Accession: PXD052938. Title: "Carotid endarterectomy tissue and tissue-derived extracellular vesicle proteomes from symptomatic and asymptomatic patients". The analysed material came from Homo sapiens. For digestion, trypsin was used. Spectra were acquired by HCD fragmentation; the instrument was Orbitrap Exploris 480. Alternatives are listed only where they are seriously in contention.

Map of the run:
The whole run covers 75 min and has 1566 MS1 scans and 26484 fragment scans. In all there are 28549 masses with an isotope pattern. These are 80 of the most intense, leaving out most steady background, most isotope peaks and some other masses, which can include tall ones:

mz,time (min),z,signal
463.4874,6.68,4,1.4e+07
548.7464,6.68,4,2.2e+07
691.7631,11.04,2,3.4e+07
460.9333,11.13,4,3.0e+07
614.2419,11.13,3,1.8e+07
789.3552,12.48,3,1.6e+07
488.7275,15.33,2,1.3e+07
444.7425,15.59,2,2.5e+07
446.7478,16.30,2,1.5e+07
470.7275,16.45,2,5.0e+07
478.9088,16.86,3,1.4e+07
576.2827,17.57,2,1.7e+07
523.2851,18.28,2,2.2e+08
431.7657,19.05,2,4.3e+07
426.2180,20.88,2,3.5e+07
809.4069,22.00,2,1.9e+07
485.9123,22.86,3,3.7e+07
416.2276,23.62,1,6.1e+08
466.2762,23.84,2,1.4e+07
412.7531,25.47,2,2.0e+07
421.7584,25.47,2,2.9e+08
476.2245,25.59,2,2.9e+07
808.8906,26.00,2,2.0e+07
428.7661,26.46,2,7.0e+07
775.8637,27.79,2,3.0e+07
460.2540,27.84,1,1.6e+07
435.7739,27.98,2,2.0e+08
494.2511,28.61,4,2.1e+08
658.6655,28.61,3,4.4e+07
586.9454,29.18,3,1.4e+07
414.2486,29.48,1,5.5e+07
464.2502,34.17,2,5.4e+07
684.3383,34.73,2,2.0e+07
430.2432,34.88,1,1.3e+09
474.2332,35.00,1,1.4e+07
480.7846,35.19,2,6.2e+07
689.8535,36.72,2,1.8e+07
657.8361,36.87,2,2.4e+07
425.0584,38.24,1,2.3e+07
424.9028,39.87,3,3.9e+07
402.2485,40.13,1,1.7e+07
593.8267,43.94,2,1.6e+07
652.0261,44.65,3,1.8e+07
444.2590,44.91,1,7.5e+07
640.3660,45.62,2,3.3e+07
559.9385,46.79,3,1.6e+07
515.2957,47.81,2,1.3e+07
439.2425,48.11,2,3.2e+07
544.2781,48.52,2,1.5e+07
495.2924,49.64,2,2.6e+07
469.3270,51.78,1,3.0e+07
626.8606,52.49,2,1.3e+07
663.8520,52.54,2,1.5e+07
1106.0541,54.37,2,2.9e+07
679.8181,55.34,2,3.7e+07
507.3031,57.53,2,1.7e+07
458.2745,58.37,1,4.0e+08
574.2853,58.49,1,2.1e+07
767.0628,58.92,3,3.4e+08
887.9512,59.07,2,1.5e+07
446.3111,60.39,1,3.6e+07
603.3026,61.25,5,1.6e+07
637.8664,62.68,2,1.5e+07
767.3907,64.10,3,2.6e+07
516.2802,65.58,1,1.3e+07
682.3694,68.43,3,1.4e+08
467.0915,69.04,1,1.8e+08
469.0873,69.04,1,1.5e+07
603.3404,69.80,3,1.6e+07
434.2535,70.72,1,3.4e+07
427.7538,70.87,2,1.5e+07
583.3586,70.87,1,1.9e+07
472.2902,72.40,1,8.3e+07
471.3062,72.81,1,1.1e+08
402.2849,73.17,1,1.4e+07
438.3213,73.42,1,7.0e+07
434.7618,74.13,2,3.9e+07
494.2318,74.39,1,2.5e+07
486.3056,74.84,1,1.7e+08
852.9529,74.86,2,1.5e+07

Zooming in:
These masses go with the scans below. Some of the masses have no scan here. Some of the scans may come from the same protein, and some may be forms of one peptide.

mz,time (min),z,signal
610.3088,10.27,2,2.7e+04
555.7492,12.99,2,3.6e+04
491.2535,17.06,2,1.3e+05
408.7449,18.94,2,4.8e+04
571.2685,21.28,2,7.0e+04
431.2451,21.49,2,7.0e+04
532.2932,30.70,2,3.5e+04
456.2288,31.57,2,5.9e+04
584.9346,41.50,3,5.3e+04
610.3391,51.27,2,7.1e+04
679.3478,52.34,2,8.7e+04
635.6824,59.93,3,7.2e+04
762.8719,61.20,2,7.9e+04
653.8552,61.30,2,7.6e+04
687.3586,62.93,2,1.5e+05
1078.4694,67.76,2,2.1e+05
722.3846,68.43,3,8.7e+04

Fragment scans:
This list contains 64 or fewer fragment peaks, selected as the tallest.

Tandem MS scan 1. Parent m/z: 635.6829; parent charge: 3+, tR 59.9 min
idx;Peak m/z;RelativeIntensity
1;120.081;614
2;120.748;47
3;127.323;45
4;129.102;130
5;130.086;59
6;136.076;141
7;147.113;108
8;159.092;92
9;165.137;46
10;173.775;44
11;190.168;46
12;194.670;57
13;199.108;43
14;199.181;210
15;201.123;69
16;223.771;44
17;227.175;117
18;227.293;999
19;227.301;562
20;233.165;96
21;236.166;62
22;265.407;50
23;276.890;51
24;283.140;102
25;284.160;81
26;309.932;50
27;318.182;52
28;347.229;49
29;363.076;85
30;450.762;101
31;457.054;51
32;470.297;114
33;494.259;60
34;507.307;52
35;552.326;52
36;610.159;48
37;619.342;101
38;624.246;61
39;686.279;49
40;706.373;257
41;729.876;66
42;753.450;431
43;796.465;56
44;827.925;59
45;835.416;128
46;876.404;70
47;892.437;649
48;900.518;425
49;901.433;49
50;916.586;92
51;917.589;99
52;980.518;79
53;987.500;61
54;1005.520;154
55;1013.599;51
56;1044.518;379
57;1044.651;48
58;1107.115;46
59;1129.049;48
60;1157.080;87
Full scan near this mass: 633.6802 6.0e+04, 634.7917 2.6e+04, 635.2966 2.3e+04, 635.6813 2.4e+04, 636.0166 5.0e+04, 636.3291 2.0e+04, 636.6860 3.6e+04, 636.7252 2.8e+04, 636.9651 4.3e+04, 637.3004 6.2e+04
Potential peptides:
1) KIDIPSVFIGESSANSLK (confidence 99%)
Source protein: E3 ubiquitin-protein ligase RNF13 (RNF13, O43567)
Labelled peaks: y1 (147.113) | y3 (347.229) | y6 (619.342) | y7 (706.373) | y8 (835.416) | y9 (892.437) | y10 (1005.520) | b4 (470.297) | b7 (753.450) | b8 (900.518) | b8^2 (450.762) | b9 (1013.599) | b9^2 (507.307) | y1-H2O (129.102) | y1-NH3 (130.086) | y10-H2O^2 (494.259) | int. SL (201.123) | int. PSV (284.160) | int. FIG (318.182) | imm(F) (120.081)

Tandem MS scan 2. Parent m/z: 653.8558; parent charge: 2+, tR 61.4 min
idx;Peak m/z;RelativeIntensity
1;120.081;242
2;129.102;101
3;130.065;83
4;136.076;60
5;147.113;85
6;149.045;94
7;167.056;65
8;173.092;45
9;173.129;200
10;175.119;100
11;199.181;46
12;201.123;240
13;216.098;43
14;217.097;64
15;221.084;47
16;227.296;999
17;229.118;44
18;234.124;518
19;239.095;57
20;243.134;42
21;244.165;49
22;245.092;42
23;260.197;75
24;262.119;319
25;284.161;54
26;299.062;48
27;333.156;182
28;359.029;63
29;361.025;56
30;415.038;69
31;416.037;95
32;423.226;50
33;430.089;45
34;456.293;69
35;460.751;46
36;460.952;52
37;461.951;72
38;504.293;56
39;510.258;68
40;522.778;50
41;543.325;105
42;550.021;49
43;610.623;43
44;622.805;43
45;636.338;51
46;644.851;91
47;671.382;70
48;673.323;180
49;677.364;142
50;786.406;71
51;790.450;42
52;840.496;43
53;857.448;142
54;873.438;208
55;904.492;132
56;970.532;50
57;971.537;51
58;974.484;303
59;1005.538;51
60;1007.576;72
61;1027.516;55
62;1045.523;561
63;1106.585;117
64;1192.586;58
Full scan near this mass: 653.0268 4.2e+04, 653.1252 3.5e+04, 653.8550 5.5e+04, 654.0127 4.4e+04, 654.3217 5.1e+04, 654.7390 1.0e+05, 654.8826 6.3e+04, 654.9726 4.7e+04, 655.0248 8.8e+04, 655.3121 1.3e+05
Potential peptides:
1) SLTTNIM[Oxidation]EILR (confidence 95%)
Source protein: Fibrinogen alpha chain (FGA, P02671)
Labelled peaks: y1 (175.119) | y5 (677.364) | y6 (790.450) | y7 (904.492) | y8 (1005.538) | y9 (1106.585) | b2 (201.123) | y7-CH4SO (840.496) | b3-H2O (284.161) | a2 (173.129) | parent-H2O^2 (644.851)

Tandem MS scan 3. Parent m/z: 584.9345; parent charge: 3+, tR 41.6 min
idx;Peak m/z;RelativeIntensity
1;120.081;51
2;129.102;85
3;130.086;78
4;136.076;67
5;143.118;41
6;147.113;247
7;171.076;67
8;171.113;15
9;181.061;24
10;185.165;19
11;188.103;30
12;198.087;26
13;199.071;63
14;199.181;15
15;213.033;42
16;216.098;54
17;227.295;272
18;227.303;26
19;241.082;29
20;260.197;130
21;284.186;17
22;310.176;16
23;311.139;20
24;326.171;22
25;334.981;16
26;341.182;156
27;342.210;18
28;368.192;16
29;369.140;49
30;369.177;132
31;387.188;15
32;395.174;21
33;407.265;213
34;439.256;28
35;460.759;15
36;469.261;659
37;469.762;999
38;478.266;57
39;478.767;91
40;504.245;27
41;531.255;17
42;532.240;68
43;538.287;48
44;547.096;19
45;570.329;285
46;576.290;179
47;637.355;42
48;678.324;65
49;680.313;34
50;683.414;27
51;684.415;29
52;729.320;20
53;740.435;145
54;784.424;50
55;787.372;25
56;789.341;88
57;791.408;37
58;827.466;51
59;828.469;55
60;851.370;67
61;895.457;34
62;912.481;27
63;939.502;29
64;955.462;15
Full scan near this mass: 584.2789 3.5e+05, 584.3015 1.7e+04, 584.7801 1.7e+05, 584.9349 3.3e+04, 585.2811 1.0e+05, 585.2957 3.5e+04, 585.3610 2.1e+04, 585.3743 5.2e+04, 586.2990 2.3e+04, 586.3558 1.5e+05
Potential peptides: none found

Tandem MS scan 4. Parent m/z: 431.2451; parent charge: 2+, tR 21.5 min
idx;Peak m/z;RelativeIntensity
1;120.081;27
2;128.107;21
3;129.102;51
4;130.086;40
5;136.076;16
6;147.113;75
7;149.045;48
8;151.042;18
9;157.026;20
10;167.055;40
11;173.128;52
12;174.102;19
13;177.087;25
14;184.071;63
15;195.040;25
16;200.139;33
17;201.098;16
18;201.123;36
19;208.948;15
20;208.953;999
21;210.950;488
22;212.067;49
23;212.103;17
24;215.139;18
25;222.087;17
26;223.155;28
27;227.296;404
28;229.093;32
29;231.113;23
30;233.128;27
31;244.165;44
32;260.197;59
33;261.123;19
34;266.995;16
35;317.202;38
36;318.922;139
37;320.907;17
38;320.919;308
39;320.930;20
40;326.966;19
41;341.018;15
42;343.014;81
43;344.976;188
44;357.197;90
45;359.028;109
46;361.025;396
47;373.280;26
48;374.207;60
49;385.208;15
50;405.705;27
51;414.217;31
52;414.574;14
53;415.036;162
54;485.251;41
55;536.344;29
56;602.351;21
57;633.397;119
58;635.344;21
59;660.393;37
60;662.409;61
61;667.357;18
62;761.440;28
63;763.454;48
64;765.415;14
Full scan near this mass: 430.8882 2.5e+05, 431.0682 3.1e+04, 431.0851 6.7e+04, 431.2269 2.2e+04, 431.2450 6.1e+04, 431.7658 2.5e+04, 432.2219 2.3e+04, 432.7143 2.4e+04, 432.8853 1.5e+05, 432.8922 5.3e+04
Potential peptides:
1) NNPYLIK (confidence 90%)
Source protein: Protein VAC14 homolog (VAC14, Q08AM6)
Labelled peaks: y1 (147.113) | y2 (260.197) | y3 (373.280) | y4 (536.344) | y5 (633.397) | y5^2 (317.202) | b2 (229.093) | y1-H2O (129.102) | y1-NH3 (130.086) | b2-NH3 (212.067) | a2 (201.098) | imm(Y) (136.076)

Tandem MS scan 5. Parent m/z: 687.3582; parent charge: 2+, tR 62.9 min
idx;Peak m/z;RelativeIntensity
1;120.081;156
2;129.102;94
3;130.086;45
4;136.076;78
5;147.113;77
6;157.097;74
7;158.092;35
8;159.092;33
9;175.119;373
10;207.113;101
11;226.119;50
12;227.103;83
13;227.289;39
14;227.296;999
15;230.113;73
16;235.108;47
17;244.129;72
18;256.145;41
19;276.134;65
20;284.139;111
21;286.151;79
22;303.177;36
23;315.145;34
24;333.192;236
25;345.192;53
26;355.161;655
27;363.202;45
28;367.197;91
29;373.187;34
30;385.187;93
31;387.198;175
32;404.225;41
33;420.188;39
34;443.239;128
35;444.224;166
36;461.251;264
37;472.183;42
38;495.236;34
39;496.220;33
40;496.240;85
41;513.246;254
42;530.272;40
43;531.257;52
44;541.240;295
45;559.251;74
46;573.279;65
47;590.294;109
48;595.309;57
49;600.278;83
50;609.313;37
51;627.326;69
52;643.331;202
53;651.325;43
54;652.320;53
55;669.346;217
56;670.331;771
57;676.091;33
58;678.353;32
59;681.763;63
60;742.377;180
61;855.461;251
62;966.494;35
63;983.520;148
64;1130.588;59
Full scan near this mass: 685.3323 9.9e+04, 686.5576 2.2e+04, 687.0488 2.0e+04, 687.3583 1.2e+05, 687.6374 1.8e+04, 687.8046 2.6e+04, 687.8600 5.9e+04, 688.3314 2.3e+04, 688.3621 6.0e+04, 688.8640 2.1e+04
Potential peptides:
1) VGSFQLFVEGYK (confidence 99%)
Source protein: Phosphatidylinositol 4-kinase type 2-alpha (PI4K2A, Q9BTU6)
Labelled peaks: y1 (147.113) | y3 (367.197) | y4 (496.240) | y5 (595.309) | y6 (742.377) | y7 (855.461) | y8 (983.520) | y9 (1130.588) | y10^2 (609.313) | b2 (157.097) | b3 (244.129) | y1-NH3 (130.086) | y8-NH3 (966.494) | b3-H2O (226.119) | b4-H2O (373.187) | a2 (129.102) | parent-H2O^2 (678.353) | int. GSFQ (420.188) | imm(F) (120.081) | imm(Y) (136.076)

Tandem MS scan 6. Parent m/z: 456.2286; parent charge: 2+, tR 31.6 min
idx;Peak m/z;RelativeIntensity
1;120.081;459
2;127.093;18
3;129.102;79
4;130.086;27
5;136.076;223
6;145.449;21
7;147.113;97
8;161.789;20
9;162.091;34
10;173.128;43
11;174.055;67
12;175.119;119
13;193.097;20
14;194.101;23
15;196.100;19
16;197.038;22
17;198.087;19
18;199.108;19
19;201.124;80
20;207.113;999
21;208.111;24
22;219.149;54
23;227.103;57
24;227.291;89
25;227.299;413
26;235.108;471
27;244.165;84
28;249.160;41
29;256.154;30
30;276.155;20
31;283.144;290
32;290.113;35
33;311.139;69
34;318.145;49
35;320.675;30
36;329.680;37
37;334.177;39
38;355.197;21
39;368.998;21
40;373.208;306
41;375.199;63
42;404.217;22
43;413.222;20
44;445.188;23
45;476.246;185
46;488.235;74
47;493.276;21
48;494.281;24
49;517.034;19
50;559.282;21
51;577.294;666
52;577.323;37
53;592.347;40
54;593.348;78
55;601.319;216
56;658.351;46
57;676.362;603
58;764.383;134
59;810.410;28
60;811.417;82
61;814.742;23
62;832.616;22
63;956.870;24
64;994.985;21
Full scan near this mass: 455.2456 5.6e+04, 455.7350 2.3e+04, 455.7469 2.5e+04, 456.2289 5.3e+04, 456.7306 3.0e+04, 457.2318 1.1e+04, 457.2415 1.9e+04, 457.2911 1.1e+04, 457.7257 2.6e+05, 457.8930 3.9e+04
Potential peptides:
1) FYIDPEK (confidence 99%)
Source protein: Cadherin-13 (CDH13, P55290)
Labelled peaks: y1 (147.113) | y2 (276.155) | y3 (373.208) | y4 (488.235) | y5 (601.319) | y6 (764.383) | b2 (311.139) | y1-H2O (129.102) | y1-NH3 (130.086) | y3-H2O (355.197) | a2 (283.144) | imm(F) (120.081) | imm(Y) (136.076)

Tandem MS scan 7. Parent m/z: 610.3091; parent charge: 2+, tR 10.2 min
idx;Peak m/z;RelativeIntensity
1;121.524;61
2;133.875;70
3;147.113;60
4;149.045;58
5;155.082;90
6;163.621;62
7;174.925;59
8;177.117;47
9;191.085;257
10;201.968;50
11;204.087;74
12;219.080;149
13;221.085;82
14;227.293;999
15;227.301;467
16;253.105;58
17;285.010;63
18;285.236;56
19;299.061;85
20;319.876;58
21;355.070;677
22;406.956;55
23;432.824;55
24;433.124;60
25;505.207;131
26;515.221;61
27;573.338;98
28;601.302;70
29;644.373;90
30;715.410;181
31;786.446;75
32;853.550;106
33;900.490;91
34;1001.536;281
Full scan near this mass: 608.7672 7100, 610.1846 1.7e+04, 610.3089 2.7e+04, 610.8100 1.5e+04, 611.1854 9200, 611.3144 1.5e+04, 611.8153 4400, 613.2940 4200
Potential peptides:
1) M[Oxidation]ATNAAAQNAIK (confidence 99%)
Source protein: Talin-1 (TLN1, Q9Y490)
Labelled peaks: y1 (147.113) | y5 (573.338) | y6 (644.373) | y7 (715.410) | y8 (786.446) | y9 (900.490) | y10 (1001.536) | b2 (219.080) | b5 (505.207) | b2-CH4SO (155.082) | a2 (191.085) | parent-H2O^2 (601.302)

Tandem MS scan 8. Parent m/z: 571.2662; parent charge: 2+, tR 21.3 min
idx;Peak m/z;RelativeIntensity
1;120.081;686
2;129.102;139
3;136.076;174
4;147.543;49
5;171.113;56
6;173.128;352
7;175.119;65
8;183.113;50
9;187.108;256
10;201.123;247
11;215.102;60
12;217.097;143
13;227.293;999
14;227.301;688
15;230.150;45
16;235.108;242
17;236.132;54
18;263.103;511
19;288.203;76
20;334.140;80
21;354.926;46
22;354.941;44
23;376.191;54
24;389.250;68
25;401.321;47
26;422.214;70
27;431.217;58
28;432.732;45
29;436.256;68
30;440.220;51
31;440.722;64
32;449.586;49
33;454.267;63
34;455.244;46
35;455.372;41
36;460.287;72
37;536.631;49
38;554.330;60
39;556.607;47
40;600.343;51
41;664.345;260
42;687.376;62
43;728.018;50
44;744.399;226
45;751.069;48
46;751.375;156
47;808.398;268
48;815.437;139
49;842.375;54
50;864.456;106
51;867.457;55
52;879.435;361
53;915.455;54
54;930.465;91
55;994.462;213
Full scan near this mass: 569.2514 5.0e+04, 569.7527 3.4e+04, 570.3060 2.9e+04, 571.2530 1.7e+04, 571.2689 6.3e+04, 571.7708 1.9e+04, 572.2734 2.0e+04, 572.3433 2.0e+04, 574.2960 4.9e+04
Potential peptides:
1) FDAGSGM[Oxidation]ATIR (confidence 99%)
Source protein: Basement membrane-specific heparan sulfate proteoglycan core protein (HSPG2, P98160)
Labelled peaks: y1 (175.119) | y2 (288.203) | y3 (389.250) | y4 (460.287) | y6 (664.345) | y7 (751.375) | y7^2 (376.191) | y8 (808.398) | y9 (879.435) | y9^2 (440.220) | y10 (994.462) | b2 (263.103) | b3 (334.140) | y6-CH4SO (600.343) | y7-CH4SO (687.376) | y8-CH4SO (744.399) | y9-CH4SO (815.437) | y9-H2O^2 (431.217) | y10-CH4SO (930.465) | a2 (235.108) | imm(F) (120.081)

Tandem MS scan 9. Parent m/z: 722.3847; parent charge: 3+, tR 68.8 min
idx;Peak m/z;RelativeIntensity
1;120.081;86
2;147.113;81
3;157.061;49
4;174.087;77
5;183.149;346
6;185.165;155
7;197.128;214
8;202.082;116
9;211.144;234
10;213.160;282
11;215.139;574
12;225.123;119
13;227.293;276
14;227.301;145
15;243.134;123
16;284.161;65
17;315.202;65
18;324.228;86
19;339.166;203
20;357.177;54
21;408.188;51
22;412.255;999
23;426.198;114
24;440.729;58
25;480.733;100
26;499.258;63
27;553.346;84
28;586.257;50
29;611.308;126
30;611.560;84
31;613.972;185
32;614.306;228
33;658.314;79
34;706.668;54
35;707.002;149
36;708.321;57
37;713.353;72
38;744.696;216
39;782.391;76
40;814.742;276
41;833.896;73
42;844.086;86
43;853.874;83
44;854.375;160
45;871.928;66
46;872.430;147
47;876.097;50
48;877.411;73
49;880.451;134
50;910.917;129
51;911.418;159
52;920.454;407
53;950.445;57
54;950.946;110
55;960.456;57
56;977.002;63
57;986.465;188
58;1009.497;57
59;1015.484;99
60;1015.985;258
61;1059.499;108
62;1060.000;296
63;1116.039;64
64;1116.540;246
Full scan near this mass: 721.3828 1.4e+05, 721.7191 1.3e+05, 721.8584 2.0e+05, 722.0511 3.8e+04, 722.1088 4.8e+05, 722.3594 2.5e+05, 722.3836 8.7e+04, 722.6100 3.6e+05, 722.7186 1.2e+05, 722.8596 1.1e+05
Potential peptides:
1) VLLPPEALHWEPDDAPIPR (confidence 90%)
Source protein: Stabilin-1 (STAB1, Q9NY15)
Labelled peaks: y5 (553.346) | y8 (880.451) | y8^2 (440.729) | y9 (1009.497) | y15^2 (871.928) | y16^2 (920.454) | y16^3 (613.972) | y17^2 (977.002) | b2 (213.160) | a2 (185.165) | y16^3 isotope (614.306)

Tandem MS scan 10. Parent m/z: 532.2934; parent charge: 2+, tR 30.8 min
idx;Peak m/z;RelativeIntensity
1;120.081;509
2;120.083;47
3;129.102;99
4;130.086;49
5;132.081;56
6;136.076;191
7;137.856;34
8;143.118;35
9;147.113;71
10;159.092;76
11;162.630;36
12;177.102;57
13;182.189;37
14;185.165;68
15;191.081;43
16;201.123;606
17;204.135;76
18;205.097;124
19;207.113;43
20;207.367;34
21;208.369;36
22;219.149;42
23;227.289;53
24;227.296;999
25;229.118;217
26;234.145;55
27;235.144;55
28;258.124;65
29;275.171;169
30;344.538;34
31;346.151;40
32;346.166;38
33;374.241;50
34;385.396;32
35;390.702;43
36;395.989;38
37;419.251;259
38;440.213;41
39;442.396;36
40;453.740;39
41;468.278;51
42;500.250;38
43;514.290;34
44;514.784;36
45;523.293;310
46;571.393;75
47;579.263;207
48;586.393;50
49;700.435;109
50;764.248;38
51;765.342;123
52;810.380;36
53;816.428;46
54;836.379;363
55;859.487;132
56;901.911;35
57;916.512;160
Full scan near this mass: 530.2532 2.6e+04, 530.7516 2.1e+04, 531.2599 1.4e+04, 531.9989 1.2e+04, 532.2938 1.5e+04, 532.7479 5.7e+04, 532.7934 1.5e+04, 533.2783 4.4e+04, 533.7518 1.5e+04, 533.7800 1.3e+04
Potential peptides:
1) FGGSEIVVAGK (confidence 99%)
Source protein: Inter-alpha-trypsin inhibitor heavy chain H2 (ITIH2, P19823)
Labelled peaks: y1 (147.113) | y2 (204.135) | y3 (275.171) | y4 (374.241) | y6 (586.393) | y9 (859.487) | y10 (916.512) | b2 (205.097) | y1-H2O (129.102) | y1-NH3 (130.086) | a2 (177.102) | parent-H2O^2 (523.293) | imm(F) (120.081)

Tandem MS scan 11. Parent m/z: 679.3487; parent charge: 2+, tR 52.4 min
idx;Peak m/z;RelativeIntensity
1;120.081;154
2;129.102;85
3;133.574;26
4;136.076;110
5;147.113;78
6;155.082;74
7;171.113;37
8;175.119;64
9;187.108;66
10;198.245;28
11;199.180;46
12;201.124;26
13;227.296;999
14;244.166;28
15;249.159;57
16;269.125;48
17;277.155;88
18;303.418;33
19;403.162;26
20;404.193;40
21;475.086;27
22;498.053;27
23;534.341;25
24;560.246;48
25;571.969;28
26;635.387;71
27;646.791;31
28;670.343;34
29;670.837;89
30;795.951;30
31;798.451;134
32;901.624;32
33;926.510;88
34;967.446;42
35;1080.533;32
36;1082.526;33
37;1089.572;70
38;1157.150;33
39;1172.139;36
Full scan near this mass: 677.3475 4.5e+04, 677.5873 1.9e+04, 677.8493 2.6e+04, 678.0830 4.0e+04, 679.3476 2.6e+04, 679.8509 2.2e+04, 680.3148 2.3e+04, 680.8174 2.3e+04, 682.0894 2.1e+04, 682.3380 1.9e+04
Potential peptides:
1) PGNYQYTVFLR (confidence 99%)
Source protein: Translocation protein SEC63 homolog (SEC63, Q9UGP8)
Labelled peaks: y1 (175.119) | y4 (534.341) | y5 (635.387) | y6 (798.451) | y7 (926.510) | y8 (1089.572) | b2 (155.082) | b3 (269.125) | b5 (560.246) | parent-H2O^2 (670.343) | parent-NH3^2 (670.837) | imm(F) (120.081) | imm(Y) (136.076)

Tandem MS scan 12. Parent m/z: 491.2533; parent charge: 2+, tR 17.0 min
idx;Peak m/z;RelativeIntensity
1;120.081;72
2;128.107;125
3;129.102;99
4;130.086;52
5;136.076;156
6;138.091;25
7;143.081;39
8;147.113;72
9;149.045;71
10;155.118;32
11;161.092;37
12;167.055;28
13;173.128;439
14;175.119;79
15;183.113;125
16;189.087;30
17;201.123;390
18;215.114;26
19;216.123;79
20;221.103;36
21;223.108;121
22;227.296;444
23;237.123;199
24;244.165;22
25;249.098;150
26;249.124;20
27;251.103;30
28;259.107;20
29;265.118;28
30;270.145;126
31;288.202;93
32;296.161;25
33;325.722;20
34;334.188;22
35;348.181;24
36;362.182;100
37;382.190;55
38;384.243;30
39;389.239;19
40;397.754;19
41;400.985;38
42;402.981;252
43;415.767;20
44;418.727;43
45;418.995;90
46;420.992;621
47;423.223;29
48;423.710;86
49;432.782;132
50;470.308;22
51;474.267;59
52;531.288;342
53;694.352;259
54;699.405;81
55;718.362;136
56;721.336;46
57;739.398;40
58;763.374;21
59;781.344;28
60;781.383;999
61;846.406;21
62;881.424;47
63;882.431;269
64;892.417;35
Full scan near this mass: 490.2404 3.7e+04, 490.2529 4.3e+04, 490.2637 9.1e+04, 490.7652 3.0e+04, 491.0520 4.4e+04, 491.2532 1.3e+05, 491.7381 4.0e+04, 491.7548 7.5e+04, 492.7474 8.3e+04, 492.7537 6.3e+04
Potential peptides:
1) VTSYGGELR (confidence 99%)
Source protein: Basement membrane-specific heparan sulfate proteoglycan core protein (HSPG2, P98160)
Labelled peaks: y1 (175.119) | y2 (288.202) | y4 (474.267) | y5 (531.288) | y6 (694.352) | y7 (781.383) | y8 (882.431) | b2 (201.123) | y7-H2O (763.374) | y7-H2O^2 (382.190) | b2-H2O (183.113) | b3-H2O (270.145) | a2 (173.128) | int. TS-CO (161.092) | int. TS (189.087) | int. SY-CO (223.108) | int. SY (251.103) | imm(Y) (136.076)

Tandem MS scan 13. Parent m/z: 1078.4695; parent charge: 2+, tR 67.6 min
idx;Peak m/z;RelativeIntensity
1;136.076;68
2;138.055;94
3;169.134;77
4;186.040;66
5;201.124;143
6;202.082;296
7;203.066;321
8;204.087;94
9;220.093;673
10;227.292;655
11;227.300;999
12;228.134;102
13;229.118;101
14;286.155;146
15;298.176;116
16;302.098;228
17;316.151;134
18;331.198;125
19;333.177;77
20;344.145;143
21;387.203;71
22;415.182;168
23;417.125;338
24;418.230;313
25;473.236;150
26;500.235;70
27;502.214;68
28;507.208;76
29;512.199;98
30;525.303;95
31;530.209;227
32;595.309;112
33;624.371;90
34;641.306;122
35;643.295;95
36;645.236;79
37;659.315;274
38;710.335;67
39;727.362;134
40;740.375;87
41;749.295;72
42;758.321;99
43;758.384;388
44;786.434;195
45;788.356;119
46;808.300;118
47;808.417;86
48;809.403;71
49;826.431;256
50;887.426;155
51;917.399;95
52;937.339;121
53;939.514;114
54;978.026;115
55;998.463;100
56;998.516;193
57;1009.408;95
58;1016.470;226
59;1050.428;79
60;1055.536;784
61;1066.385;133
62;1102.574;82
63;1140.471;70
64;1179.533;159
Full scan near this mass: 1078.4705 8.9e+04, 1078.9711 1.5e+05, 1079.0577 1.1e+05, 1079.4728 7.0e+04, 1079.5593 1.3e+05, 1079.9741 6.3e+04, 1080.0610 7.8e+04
Potential peptides:
1) VWTSGQVEEYDLDADDINS (confidence 99%)
Source protein: Aquaporin-1 (AQP1, P29972)
Labelled peaks: y2 (220.093) | y3 (333.177) | y7 (749.295) | y10 (1140.471) | b2 (286.155) | b3 (387.203) | b6 (659.315) | b7 (758.384) | b8 (887.426) | b9 (1016.470) | b10 (1179.533) | y2-H2O (202.082) | y2-NH3 (203.066) | y3-NH3 (316.151) | b6-H2O (641.306) | b7-H2O (740.375) | b9-H2O (998.463) | int. DAD (302.098) | int. DLD (344.145) | int. DLDA (415.182) | int. DADD (417.125) | int. YDLD (507.208) | imm(Y) (136.076)

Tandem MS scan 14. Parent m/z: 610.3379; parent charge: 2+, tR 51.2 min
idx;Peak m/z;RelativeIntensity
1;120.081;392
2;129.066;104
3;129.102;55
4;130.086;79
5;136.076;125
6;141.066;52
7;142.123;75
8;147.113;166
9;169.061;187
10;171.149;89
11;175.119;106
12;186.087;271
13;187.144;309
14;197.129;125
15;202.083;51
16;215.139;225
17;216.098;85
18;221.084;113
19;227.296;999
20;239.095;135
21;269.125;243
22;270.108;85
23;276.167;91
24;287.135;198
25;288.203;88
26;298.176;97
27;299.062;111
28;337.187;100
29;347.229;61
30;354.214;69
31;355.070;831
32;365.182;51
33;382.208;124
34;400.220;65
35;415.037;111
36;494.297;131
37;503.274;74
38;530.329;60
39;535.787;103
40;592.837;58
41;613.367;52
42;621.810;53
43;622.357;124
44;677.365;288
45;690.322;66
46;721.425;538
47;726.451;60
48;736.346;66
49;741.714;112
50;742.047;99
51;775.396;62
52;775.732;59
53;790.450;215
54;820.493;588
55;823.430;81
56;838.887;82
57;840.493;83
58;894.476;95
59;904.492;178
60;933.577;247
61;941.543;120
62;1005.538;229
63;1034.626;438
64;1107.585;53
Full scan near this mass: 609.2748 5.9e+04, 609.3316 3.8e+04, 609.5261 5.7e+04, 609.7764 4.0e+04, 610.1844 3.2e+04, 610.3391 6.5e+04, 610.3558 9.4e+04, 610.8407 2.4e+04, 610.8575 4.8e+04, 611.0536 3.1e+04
Relative to scan 2, the neutral mass is about 87.04 Da lighter. Shared peaks include that scan's y1, y5, y6, y7 and y8.
Potential peptides:
1) LTTNIM[Oxidation]EILR (confidence 99%)
Source protein: Fibrinogen alpha chain (FGA, P02671)
Labelled peaks: y1 (175.119) | y2 (288.203) | y4 (530.329) | y5 (677.365) | y6 (790.450) | y7 (904.492) | y8 (1005.538) | y8^2 (503.274) | b2 (215.139) | y5-CH4SO (613.367) | y6-CH4SO (726.451) | y7-CH4SO (840.493) | y8-CH4SO (941.543) | b2-H2O (197.129) | b3-H2O (298.176) | a2 (187.144)

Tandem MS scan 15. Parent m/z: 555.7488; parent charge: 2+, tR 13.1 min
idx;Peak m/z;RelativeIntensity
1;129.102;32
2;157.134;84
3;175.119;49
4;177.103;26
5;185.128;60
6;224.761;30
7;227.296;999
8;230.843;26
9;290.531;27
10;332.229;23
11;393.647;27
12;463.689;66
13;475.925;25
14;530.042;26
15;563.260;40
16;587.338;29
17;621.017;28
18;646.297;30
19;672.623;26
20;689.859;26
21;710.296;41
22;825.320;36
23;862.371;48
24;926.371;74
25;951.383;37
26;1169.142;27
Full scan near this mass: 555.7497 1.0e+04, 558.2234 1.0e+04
Potential peptides:
1) ALTDM[Oxidation]PQM[Dioxidation]R (confidence 85%)
Source protein: Fibrinogen alpha chain (FGA, P02671)
Labelled peaks: y1 (175.119) | y4 (563.260) | y5 (710.296) | y6 (825.320) | y7 (926.371) | y7^2 (463.689) | b2 (185.128) | y5-CH4SO (646.297) | y7-CH4SO (862.371) | a2 (157.134)

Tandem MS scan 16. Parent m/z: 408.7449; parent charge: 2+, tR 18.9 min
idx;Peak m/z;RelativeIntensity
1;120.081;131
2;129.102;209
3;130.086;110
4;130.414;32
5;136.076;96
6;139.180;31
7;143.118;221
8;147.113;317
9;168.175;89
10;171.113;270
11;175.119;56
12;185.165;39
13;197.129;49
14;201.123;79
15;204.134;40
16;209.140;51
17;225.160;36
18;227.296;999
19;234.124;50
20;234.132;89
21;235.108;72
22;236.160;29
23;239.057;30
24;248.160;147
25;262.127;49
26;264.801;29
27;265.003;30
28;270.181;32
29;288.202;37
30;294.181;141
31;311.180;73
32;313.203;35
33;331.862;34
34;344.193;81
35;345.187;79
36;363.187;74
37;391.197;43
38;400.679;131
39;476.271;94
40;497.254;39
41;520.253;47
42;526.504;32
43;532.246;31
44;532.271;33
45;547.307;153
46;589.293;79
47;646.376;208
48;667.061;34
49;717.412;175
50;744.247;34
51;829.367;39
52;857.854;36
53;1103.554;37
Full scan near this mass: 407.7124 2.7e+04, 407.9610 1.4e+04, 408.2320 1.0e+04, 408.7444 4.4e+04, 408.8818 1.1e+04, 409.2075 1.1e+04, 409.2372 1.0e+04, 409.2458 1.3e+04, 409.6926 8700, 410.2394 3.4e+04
Potential peptides:
1) VAVALDTK (confidence 99%)
Source protein: Pyruvate kinase PKM (PKM, P14618)
Labelled peaks: y1 (147.113) | y2 (248.160) | y3 (363.187) | y4 (476.271) | y5 (547.307) | y6 (646.376) | y7 (717.412) | b2 (171.113) | b3 (270.181) | y1-H2O (129.102) | y1-NH3 (130.086) | a2 (143.118)

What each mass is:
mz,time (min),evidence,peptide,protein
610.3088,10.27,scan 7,M[Oxidation]ATNAAAQNAIK,TLN1
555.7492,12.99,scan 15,ALTDM[Oxidation]PQM[Dioxidation]R,FGA
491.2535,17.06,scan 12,VTSYGGELR,HSPG2
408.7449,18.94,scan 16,VAVALDTK,PKM
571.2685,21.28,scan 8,FDAGSGM[Oxidation]ATIR,HSPG2
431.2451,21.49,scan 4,NNPYLIK,VAC14
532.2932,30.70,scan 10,FGGSEIVVAGK,ITIH2
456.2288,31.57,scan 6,FYIDPEK,CDH13
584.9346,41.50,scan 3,not assigned,-
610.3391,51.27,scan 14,LTTNIM[Oxidation]EILR,FGA
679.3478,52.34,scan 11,PGNYQYTVFLR,SEC63
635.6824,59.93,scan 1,KIDIPSVFIGESSANSLK,RNF13
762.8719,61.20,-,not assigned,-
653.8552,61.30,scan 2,SLTTNIM[Oxidation]EILR,FGA
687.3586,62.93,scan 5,VGSFQLFVEGYK,PI4K2A
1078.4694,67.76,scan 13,VWTSGQVEEYDLDADDINS,AQP1
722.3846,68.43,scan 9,VLLPPEALHWEPDDAPIPR,STAB1

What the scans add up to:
- Scans 2, 14 and 15: 3 peptides of Fibrinogen alpha chain (FGA, P02671). These scans cover residues 104-114 and 250-258 of its 866 residues.
- Scans 8 and 12: 2 peptides of Basement membrane-specific heparan sulfate proteoglycan core protein (HSPG2, P98160). These scans cover residues 1002-1010 and 3737-3747 of its 4391 residues.